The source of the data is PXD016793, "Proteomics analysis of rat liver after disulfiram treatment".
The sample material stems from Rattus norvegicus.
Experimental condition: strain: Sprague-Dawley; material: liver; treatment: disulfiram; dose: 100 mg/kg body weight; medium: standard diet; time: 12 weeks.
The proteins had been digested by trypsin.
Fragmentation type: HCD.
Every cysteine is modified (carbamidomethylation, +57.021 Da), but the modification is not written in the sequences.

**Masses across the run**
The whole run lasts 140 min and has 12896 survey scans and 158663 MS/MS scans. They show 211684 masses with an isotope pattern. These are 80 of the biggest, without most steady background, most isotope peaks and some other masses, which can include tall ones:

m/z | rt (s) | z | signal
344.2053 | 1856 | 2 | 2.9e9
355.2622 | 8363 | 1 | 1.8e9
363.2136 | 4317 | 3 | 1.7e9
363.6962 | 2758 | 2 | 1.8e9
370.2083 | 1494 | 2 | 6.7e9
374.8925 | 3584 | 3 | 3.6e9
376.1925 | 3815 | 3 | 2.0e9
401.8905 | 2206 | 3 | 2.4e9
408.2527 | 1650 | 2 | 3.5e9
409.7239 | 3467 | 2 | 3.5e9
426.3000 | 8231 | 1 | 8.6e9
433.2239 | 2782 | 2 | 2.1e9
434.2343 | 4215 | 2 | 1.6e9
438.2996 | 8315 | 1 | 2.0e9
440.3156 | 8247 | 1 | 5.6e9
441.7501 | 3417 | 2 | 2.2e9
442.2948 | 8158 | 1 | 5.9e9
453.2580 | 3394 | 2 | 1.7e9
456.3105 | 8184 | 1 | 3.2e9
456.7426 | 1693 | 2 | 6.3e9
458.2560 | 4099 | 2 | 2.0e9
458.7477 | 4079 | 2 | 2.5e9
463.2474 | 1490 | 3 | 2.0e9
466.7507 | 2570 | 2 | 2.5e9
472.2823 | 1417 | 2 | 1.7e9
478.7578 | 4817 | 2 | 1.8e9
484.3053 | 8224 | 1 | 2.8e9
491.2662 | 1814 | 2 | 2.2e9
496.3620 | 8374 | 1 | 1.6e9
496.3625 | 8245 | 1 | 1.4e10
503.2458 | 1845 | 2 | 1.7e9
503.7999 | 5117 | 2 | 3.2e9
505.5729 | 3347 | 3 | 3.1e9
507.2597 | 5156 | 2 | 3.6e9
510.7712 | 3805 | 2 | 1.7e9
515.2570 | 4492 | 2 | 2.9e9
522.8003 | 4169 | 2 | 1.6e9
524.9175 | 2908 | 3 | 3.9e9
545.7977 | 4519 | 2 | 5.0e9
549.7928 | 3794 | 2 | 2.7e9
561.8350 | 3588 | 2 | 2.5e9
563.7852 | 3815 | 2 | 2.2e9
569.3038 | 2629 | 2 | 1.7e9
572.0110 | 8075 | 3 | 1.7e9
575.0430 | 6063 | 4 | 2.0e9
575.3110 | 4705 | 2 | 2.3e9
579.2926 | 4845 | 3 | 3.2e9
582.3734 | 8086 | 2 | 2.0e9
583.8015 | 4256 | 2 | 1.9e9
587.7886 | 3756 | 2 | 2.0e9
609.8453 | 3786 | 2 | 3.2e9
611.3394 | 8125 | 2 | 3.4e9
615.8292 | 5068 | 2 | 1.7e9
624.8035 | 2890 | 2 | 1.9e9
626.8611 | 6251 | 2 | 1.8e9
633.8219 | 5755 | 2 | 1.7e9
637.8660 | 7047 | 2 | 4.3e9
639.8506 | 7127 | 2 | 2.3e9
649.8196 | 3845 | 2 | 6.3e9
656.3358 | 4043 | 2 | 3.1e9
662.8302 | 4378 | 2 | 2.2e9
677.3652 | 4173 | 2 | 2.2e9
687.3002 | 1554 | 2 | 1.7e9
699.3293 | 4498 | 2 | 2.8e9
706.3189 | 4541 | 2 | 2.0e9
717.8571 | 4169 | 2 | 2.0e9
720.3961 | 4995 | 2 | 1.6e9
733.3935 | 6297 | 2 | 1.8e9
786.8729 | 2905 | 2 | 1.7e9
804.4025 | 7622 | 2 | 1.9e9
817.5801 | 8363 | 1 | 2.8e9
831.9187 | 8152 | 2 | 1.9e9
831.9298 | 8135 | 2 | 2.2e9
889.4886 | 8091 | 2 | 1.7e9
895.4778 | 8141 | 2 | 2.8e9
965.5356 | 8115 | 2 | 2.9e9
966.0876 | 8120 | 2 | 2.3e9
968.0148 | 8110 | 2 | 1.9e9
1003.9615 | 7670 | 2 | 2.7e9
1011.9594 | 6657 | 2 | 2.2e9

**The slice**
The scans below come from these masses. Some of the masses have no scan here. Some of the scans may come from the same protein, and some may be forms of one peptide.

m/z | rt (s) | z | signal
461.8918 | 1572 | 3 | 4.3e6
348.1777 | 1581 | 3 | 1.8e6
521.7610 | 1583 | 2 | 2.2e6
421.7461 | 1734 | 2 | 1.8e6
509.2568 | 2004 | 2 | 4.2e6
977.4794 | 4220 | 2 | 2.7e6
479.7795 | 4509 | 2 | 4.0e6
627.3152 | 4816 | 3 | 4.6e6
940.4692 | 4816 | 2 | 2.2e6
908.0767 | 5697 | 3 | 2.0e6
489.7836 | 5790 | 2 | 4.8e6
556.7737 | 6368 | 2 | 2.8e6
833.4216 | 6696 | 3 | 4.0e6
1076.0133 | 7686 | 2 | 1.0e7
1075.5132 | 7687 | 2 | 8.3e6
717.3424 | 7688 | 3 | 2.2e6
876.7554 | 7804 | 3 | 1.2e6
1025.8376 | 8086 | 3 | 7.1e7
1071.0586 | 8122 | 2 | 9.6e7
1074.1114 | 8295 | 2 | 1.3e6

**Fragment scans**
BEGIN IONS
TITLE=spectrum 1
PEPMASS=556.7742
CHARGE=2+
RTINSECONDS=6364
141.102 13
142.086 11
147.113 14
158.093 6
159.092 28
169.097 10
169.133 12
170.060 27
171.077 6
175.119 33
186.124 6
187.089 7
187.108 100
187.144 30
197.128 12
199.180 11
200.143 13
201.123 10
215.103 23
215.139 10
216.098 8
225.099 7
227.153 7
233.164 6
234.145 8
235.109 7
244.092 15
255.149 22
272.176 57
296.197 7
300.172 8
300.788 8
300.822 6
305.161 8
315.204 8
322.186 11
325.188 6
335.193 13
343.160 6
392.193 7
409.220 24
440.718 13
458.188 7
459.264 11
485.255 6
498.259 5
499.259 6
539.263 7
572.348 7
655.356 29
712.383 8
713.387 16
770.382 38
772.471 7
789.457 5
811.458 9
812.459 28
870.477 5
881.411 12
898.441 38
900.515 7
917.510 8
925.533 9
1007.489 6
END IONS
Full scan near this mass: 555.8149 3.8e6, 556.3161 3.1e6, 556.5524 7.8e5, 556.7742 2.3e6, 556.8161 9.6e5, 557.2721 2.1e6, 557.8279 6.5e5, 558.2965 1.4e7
Proposed peptide: DVQDVFSFR, very strong, 99%
Fragment ions: 175.119 y1 | 322.186 y2 | 409.220 y3 | 655.356 y5 | 770.382 y6 | 898.441 y7 | 499.259 y8++ | 215.103 b2 | 343.160 b3 | 458.188 b4 | 158.093 y1-NH3 | 305.161 y2-NH3 | 392.193 y3-NH3 | 539.263 y4-NH3 | 881.411 y7-NH3 | 440.718 y7-H2O++ | 187.108 a2
Further peaks fit a co-eluting peptide: WIVTLYTSK/2 at m/z 555.81, with 147.113 y1 | 234.145 y2 | 300.172 b2 | 335.193 y3 | 498.259 y4 | 712.383 y6 | 811.458 y7

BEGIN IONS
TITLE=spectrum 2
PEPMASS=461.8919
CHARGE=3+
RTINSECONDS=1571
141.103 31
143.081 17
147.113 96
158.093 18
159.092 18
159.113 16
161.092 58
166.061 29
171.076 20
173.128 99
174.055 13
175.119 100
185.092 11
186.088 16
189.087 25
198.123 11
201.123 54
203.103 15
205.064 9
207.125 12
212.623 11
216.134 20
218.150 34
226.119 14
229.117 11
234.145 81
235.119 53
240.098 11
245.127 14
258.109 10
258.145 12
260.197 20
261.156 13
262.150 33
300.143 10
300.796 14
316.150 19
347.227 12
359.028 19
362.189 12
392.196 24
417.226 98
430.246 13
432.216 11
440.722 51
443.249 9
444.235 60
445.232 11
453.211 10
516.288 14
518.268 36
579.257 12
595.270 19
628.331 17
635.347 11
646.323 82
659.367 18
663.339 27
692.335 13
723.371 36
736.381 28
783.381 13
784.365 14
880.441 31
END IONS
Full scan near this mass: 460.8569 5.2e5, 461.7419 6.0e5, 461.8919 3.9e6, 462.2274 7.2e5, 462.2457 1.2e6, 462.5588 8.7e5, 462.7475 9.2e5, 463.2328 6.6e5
Proposed peptide: TSSLDPHQSQQR, very strong, 99%
Fragment ions: 175.119 y1 | 518.268 y4 | 646.323 y5 | 783.381 y6 | 392.196 y6++ | 880.441 y7 | 440.722 y7++ | 189.087 b2 | 158.093 y1-NH3 | 171.076 b2-H2O | 258.109 b3-H2O | 161.092 a2 | 692.335 prec++ | 316.150 int SLD

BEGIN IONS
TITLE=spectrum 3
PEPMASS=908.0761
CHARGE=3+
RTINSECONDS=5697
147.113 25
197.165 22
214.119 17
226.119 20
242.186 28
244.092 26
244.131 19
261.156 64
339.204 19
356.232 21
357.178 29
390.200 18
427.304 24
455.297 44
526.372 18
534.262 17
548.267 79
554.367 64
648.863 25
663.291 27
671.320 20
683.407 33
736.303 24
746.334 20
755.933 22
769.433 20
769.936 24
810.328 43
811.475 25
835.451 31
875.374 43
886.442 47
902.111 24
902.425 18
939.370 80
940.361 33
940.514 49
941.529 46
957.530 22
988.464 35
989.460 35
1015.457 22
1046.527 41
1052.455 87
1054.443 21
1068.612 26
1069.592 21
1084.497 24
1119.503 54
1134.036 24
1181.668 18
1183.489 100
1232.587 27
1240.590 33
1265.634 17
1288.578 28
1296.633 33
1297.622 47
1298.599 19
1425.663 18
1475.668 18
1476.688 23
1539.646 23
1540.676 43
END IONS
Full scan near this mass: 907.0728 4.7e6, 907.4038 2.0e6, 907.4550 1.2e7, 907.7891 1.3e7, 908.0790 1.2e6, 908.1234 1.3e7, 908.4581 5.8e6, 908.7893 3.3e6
Proposed peptide: GFGSSYHPVCELVCLENTHSSAGGR at M+1, weak, 60%
Fragment ions: 534.262 y6 | 671.320 y7 | 1015.457 y10 | 1288.578 y12 | 736.303 b7

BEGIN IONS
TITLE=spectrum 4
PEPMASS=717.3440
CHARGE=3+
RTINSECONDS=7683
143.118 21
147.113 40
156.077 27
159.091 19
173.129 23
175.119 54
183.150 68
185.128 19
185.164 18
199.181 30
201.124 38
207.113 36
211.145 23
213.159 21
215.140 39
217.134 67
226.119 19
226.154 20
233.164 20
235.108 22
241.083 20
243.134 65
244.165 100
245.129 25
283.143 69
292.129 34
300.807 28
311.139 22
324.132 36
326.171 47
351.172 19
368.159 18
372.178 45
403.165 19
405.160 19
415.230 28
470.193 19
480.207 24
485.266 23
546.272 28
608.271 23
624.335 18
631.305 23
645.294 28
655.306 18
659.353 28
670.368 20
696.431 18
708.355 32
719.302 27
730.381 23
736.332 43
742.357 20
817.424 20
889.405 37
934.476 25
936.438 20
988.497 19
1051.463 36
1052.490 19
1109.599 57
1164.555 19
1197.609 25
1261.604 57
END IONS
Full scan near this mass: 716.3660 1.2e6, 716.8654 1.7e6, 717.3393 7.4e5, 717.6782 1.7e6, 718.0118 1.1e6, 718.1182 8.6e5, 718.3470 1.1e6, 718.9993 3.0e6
Proposed peptide: LEELCPFPLDSLQQEM[Oxidation]GK, very strong, 99%
Fragment ions: 147.113 y1 | 351.172 y3 | 480.207 y4 | 608.271 y5 | 736.332 y6 | 936.438 y8 | 1051.463 y9 | 1164.555 y10 | 1261.604 y11 | 631.305 y11++ | 243.134 b2 | 372.178 b3 | 485.266 b4 | 645.294 b5 | 742.357 b6 | 889.405 b7 | 719.302 y6-NH3 | 1197.609 y11-CH4SO | 215.140 a2 | 326.171 int PLD | 403.165 int ELC | 405.160 int CPF

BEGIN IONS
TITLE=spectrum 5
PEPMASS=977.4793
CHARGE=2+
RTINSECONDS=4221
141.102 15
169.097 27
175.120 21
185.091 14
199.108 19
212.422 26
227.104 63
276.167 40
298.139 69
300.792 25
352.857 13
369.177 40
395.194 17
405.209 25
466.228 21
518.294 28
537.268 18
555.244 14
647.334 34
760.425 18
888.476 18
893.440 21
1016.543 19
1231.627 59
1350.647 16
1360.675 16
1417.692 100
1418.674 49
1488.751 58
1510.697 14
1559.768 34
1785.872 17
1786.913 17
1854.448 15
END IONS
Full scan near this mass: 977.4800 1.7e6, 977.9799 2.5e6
Proposed peptide: PAPEAAGESQQQLEIETR, very strong, 99%
Fragment ions: 175.120 y1 | 276.167 y2 | 405.209 y3 | 518.294 y4 | 647.334 y5 | 760.425 y6 | 888.476 y7 | 1016.543 y8 | 1231.627 y10 | 1360.675 y11 | 1417.692 y12 | 1488.751 y13 | 1559.768 y14 | 1785.872 y16 | 893.440 y16++ | 169.097 b2 | 395.194 b4 | 466.228 b5 | 537.268 b6 | 1418.674 b14-H2O | 141.102 a2 | 199.108 int PE-CO | 227.104 int PE | 298.139 int APE | 369.177 int APEA | 555.244 int PEAAGE

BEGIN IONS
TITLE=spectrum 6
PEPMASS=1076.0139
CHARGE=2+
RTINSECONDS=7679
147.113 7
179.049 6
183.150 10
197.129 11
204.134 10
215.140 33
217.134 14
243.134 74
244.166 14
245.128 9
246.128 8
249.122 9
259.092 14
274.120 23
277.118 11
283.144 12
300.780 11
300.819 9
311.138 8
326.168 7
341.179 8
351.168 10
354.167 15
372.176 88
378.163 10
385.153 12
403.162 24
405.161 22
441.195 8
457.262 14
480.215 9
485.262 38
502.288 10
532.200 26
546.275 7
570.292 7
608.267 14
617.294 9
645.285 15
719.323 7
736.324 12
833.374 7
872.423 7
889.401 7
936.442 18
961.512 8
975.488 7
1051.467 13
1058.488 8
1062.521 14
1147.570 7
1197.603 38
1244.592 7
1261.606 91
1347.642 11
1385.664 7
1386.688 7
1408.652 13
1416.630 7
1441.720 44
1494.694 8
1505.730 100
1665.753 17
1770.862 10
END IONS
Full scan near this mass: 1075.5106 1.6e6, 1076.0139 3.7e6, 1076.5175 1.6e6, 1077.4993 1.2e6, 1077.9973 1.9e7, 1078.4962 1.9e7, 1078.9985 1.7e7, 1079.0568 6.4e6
Proposed peptide: LEELCPFPLDSLQQEM[Oxidation]GK at M+1, very strong, 99%
Fragment ions: 147.113 y1 | 204.134 y2 | 351.168 y3 | 480.215 y4 | 608.267 y5 | 736.324 y6 | 936.442 y8 | 1051.467 y9 | 1261.606 y11 | 1408.652 y12 | 1505.730 y13 | 1665.753 y14 | 833.374 y14++ | 243.134 b2 | 372.176 b3 | 485.262 b4 | 645.285 b5 | 889.401 b7 | 1197.603 y11-CH4SO | 1244.592 y11-NH3 | 1441.720 y13-CH4SO | 354.167 b3-H2O | 215.140 a2 | 457.262 a4 | 617.294 a5 | 217.134 int PF-CO | 245.128 int PF | 246.128 int LC-CO | 259.092 int EE | 274.120 int LC | 326.168 int PLD | 385.153 int ELC-H2O | 403.162 int ELC | 405.161 int CPF | 570.292 int PFPLD

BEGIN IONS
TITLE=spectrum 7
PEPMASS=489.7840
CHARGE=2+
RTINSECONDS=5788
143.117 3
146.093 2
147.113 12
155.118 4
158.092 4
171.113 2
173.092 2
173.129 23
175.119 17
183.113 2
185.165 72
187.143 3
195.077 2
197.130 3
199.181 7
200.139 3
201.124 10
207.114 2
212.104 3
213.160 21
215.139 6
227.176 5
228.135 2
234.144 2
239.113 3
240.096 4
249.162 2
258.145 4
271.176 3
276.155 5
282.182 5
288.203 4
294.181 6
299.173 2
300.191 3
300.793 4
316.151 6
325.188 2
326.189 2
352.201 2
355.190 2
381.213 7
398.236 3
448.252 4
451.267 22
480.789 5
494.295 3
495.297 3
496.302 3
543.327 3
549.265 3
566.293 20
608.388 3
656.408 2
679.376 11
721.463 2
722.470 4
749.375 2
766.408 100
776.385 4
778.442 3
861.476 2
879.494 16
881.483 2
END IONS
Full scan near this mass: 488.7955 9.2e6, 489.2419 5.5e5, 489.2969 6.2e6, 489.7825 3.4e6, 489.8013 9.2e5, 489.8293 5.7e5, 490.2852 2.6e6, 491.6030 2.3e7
Proposed peptide: VLSIDYLR, very strong, 99%
Fragment ions: 175.119 y1 | 288.203 y2 | 451.267 y3 | 566.293 y4 | 679.376 y5 | 766.408 y6 | 879.494 y7 | 213.160 b2 | 300.191 b3 | 158.092 y1-NH3 | 271.176 y2-NH3 | 549.265 y4-NH3 | 749.375 y6-NH3 | 861.476 y7-H2O | 282.182 b3-H2O | 185.165 a2 | 173.129 int LS-CO | 183.113 int LS-H2O | 201.124 int LS | 316.151 int SID

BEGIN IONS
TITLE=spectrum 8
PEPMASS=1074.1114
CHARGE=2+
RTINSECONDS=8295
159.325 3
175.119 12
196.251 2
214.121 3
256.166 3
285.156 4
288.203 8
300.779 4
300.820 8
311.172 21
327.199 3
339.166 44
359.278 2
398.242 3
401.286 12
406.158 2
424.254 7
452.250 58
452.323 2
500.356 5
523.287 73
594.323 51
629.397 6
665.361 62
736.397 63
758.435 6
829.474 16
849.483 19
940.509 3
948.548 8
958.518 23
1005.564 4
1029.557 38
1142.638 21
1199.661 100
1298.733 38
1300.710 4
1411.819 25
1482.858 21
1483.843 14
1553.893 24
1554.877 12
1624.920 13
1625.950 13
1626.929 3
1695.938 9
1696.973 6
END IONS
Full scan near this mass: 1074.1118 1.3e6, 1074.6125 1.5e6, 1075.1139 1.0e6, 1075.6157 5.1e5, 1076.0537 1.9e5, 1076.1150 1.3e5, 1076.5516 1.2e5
Proposed peptide: [Gln->pyro-Glu]-QAGVLAAAALVGLAEAEEVLLR, very strong, 99%
Fragment ions: 175.119 y1 | 288.203 y2 | 401.286 y3 | 500.356 y4 | 629.397 y5 | 758.435 y6 | 829.474 y7 | 958.518 y8 | 1029.557 y9 | 1142.638 y10 | 1199.661 y11 | 1298.733 y12 | 1411.819 y13 | 1482.858 y14 | 1553.893 y15 | 1624.920 y16 | 339.166 b4 | 452.250 b5 | 523.287 b6 | 594.323 b7 | 665.361 b8 | 736.397 b9 | 849.483 b10 | 948.548 b11 | 1005.564 b12 | 940.509 y8-H2O | 1300.710 b15-H2O | 311.172 a4 | 424.254 a5 | 256.166 int LAA | 285.156 int AAAA | 327.199 int LAAA

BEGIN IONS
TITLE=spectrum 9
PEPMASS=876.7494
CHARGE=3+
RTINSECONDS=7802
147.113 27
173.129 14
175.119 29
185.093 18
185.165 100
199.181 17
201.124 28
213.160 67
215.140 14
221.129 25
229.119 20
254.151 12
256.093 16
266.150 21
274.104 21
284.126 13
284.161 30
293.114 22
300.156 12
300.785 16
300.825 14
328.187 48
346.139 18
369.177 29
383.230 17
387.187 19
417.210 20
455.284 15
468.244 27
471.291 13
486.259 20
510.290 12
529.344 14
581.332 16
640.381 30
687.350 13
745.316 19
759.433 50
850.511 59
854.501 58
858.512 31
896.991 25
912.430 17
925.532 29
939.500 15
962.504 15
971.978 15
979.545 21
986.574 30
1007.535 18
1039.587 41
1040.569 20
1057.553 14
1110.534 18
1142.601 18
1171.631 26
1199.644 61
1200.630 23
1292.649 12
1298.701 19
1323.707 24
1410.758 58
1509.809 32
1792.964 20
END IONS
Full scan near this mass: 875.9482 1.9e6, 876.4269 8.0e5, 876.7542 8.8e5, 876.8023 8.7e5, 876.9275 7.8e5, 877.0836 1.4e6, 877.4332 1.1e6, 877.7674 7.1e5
Proposed peptide: YEGDM[Oxidation]FGQGVDLQNAQVTELLQR at M+1, weak, 50%; YEGDM[Oxidation]FGQGVDLQ[Deamidated]NAQVTELLQR, very weak, 20%; YEGDM[Oxidation]FGQ[Deamidated]GVDLQNAQVTELLQR, very weak, 15%
The 1 Da shift has two readings: isotope or deamidation.
Fragment ions under the best match: 175.119 y1 | 529.344 y4 | 759.433 y6 | 858.512 y7 | 986.574 y8 | 1171.631 y10 | 293.114 b2 | 640.381 y5-H2O | 1039.587 y9-H2O | 1040.569 y9-NH3 | 1509.809 y13-H2O

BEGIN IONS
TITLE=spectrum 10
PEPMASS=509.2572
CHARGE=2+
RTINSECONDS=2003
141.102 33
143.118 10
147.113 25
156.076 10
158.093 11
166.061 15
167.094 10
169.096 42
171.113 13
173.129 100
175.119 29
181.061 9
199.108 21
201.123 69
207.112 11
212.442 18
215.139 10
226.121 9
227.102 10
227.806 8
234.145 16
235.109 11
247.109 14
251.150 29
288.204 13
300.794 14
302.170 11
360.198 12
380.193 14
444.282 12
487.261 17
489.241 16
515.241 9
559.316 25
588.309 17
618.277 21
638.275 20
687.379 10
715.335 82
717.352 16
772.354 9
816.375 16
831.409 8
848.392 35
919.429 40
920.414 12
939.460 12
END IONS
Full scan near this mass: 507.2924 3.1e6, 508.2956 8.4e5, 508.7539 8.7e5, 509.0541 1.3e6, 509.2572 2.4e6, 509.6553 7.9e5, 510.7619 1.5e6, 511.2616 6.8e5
Proposed peptide: SLTPEEGQR at M+1, very strong, 99%
Fragment ions: 175.119 y1 | 360.198 y3 | 489.241 y4 | 618.277 y5 | 715.335 y6 | 816.375 y7 | 201.123 b2 | 302.170 b3 | 158.093 y1-NH3 | 173.129 a2

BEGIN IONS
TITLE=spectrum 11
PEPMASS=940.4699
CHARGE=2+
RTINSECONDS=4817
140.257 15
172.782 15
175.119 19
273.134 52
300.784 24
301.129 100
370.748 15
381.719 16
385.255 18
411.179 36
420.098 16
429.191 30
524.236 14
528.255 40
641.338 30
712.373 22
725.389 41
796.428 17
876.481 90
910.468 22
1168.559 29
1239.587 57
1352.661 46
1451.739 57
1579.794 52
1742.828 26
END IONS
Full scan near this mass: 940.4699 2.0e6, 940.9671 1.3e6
Proposed peptide: HYQVLAEENAPENPLR, very strong, 99%
Fragment ions: 175.119 y1 | 385.255 y3 | 725.389 y6 | 796.428 y7 | 910.468 y8 | 1168.559 y10 | 1239.587 y11 | 1352.661 y12 | 1451.739 y13 | 1579.794 y14 | 301.129 b2 | 429.191 b3 | 528.255 b4 | 641.338 b5 | 712.373 b6 | 411.179 b3-H2O | 273.134 a2

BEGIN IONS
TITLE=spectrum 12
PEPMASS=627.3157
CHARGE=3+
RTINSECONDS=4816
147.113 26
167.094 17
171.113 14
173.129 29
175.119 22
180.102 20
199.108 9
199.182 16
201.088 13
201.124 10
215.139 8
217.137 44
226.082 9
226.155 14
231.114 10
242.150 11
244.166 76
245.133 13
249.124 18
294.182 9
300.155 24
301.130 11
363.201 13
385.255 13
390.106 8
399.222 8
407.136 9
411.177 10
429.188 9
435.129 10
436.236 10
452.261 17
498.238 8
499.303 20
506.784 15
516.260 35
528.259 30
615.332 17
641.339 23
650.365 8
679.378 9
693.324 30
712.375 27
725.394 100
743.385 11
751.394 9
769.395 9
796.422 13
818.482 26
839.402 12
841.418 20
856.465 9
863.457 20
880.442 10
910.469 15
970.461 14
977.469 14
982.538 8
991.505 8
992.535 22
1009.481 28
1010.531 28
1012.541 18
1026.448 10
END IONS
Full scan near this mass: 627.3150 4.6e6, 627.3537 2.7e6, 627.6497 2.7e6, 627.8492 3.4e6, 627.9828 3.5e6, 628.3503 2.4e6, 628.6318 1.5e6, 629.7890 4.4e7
The same neutral mass as scan 11, at another charge and at about the same time. Shared peaks include that scan's b4, b5, b6, y1, y3, y6, y7 and y8.
Proposed peptide: HYQVLAEENAPENPLR, very strong, 99%
Fragment ions: 175.119 y1 | 385.255 y3 | 499.303 y4 | 725.394 y6 | 363.201 y6++ | 796.422 y7 | 910.469 y8 | 301.130 b2 | 429.188 b3 | 528.259 b4 | 641.339 b5 | 712.375 b6 | 841.418 b7 | 970.461 b8 | 411.177 b3-H2O

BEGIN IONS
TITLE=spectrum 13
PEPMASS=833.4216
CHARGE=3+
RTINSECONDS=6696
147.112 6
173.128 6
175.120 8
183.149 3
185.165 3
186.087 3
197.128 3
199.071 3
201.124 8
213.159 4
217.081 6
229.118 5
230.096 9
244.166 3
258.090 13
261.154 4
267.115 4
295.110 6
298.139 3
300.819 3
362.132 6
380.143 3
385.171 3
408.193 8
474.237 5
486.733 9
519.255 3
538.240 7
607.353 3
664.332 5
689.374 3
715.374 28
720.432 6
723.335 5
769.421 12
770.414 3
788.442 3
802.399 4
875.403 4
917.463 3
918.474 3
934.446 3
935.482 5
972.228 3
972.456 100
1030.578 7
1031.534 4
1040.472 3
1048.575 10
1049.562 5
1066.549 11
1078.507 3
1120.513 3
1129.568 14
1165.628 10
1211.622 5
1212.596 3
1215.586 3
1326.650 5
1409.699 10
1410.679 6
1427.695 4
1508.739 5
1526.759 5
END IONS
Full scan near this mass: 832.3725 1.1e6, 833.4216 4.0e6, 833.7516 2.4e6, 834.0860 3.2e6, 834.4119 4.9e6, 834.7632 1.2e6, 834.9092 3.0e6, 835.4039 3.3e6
Proposed peptide: VEANLHGLTLYDTVPCPVTNER, strong, 90%
Fragment ions: 175.120 y1 | 519.255 y4 | 715.374 y6 | 875.403 y7 | 972.456 y8 | 486.733 y8++ | 229.118 b2 | 664.332 b6 | 935.482 b9 | 1048.575 b10 | 1211.622 b11 | 1326.650 b12 | 1427.695 b13 | 1526.759 b14 | 918.474 b9-NH3 | 1030.578 b10-H2O | 1031.534 b10-NH3 | 1409.699 b13-H2O | 1410.679 b13-NH3 | 201.124 a2 | 186.087 int AN | 197.128 int VP | 199.071 int DT-H2O | 217.081 int DT | 230.096 int PC-CO | 258.090 int PC | 362.132 int YDT-H2O | 380.143 int YDT

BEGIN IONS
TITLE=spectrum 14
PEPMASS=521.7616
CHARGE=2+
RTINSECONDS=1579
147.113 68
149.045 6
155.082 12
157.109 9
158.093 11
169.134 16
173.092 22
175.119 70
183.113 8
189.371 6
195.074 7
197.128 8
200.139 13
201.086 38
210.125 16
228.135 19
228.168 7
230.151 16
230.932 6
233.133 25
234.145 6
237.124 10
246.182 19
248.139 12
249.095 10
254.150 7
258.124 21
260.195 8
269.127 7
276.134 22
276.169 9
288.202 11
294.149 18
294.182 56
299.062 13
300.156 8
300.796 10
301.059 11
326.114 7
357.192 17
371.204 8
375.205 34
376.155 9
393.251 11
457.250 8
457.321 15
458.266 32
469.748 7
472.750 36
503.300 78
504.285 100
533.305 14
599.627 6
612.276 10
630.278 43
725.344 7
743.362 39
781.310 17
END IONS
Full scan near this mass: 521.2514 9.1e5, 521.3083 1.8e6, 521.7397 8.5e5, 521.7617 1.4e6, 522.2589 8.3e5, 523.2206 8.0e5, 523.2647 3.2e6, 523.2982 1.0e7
Proposed peptide: EAVLGSDHSK, very strong, 99%
Fragment ions: 147.113 y1 | 234.145 y2 | 371.204 y3 | 630.278 y6 | 743.362 y7 | 457.250 y9++ | 201.086 b2 | 300.156 b3 | 612.276 y6-H2O | 725.344 y7-H2O | 173.092 a2

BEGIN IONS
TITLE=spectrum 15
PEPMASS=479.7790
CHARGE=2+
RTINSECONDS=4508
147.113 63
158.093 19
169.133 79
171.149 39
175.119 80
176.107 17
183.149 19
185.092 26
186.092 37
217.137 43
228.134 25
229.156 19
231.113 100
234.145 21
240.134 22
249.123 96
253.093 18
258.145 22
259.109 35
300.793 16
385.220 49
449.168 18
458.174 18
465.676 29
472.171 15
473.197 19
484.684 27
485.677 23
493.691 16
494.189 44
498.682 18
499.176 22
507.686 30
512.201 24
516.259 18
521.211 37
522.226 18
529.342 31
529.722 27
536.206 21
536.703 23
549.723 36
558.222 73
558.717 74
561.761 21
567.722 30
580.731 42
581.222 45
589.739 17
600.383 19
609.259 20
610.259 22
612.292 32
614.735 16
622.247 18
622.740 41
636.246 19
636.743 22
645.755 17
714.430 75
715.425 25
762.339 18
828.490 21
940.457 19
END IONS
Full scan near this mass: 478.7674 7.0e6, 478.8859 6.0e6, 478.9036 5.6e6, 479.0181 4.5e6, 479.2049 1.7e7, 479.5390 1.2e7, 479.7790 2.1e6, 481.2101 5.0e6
Proposed peptide: LMNAAVALR, strong, 90%
Fragment ions: 175.119 y1 | 529.342 y5 | 600.383 y6 | 714.430 y7 | 158.093 y1-NH3 | 217.137 a2

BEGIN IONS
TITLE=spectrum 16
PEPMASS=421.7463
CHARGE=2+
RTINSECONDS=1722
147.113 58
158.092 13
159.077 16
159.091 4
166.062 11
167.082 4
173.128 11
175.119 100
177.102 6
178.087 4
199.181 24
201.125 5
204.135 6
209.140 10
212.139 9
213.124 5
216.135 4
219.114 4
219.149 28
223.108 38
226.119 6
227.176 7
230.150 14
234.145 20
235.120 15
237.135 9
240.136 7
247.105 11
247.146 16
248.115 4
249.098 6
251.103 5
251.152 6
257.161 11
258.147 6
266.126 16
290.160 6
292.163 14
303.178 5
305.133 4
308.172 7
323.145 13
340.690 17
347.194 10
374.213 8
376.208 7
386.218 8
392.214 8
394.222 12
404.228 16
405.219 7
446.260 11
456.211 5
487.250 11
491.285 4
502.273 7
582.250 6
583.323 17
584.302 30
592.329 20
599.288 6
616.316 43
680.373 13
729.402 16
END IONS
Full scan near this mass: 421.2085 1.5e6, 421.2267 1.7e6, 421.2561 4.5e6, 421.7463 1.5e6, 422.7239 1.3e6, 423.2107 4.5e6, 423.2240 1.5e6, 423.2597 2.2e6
Proposed peptide: ILNQAQR, very strong, 99%
Fragment ions: 175.119 y1 | 303.178 y2 | 374.213 y3 | 502.273 y4 | 616.316 y5 | 729.402 y6 | 227.176 b2 | 158.092 y1-NH3 | 599.288 y5-NH3 | 199.181 a2

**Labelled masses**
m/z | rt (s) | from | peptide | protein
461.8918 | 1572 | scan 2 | TSSLDPHQSQQR | Stat2
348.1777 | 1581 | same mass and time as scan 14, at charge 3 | EAVLGSDHSK | Stat2
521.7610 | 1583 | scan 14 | EAVLGSDHSK | Stat2
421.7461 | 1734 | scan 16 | ILNQAQR | Stat2
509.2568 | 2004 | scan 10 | SLTPEEGQR at M+1 | Stat2
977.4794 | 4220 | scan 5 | PAPEAAGESQQQLEIETR | Stat2
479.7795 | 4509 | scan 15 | LMNAAVALR | Tha1
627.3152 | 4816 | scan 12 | HYQVLAEENAPENPLR | Stat2
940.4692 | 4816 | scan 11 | HYQVLAEENAPENPLR | Stat2
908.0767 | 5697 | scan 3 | GFGSSYHPVCELVCLENTHSSAGGR at M+1 (uncertain) | Tha1, if the peptide is right
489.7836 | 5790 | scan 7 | VLSIDYLR | Tha1
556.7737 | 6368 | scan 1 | DVQDVFSFR | Stat2
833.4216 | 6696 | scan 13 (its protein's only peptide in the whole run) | VEANLHGLTLYDTVPCPVTNER | Dram2 (rests on one peptide)
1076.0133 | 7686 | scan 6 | LEELCPFPLDSLQQEM[Oxidation]GK at M+1 | Dhtkd1
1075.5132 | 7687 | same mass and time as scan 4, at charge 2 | LEELCPFPLDSLQQEM[Oxidation]GK | Dhtkd1
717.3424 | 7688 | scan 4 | LEELCPFPLDSLQQEM[Oxidation]GK | Dhtkd1
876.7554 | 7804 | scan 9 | YEGDM[Oxidation]FGQGVDLQNAQVTELLQR at M+1 (uncertain) | Stat2
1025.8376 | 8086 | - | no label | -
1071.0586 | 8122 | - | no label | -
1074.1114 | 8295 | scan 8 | [Gln->pyro-Glu]-QAGVLAAAALVGLAEAEEVLLR | Tha1

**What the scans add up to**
- Scans 1, 2, 5, 9, 10, 11, 12, 14 and 16: 8 peptides of Signal transducer and activator of transcription (Stat2, Q5XI26). These scans cover residues 46-55, 117-123, 131-148, 168-176, 185-196, 289-311, 385-393 and 647-662 of its 842 residues.
- Scans 7, 8 and 15: 3 peptides of Threonine aldolase 1 (Tha1, M0R6H1). These scans cover residues 190-197, 217-225 and 277-298 of its 402 residues. Scan 3 may belong here too.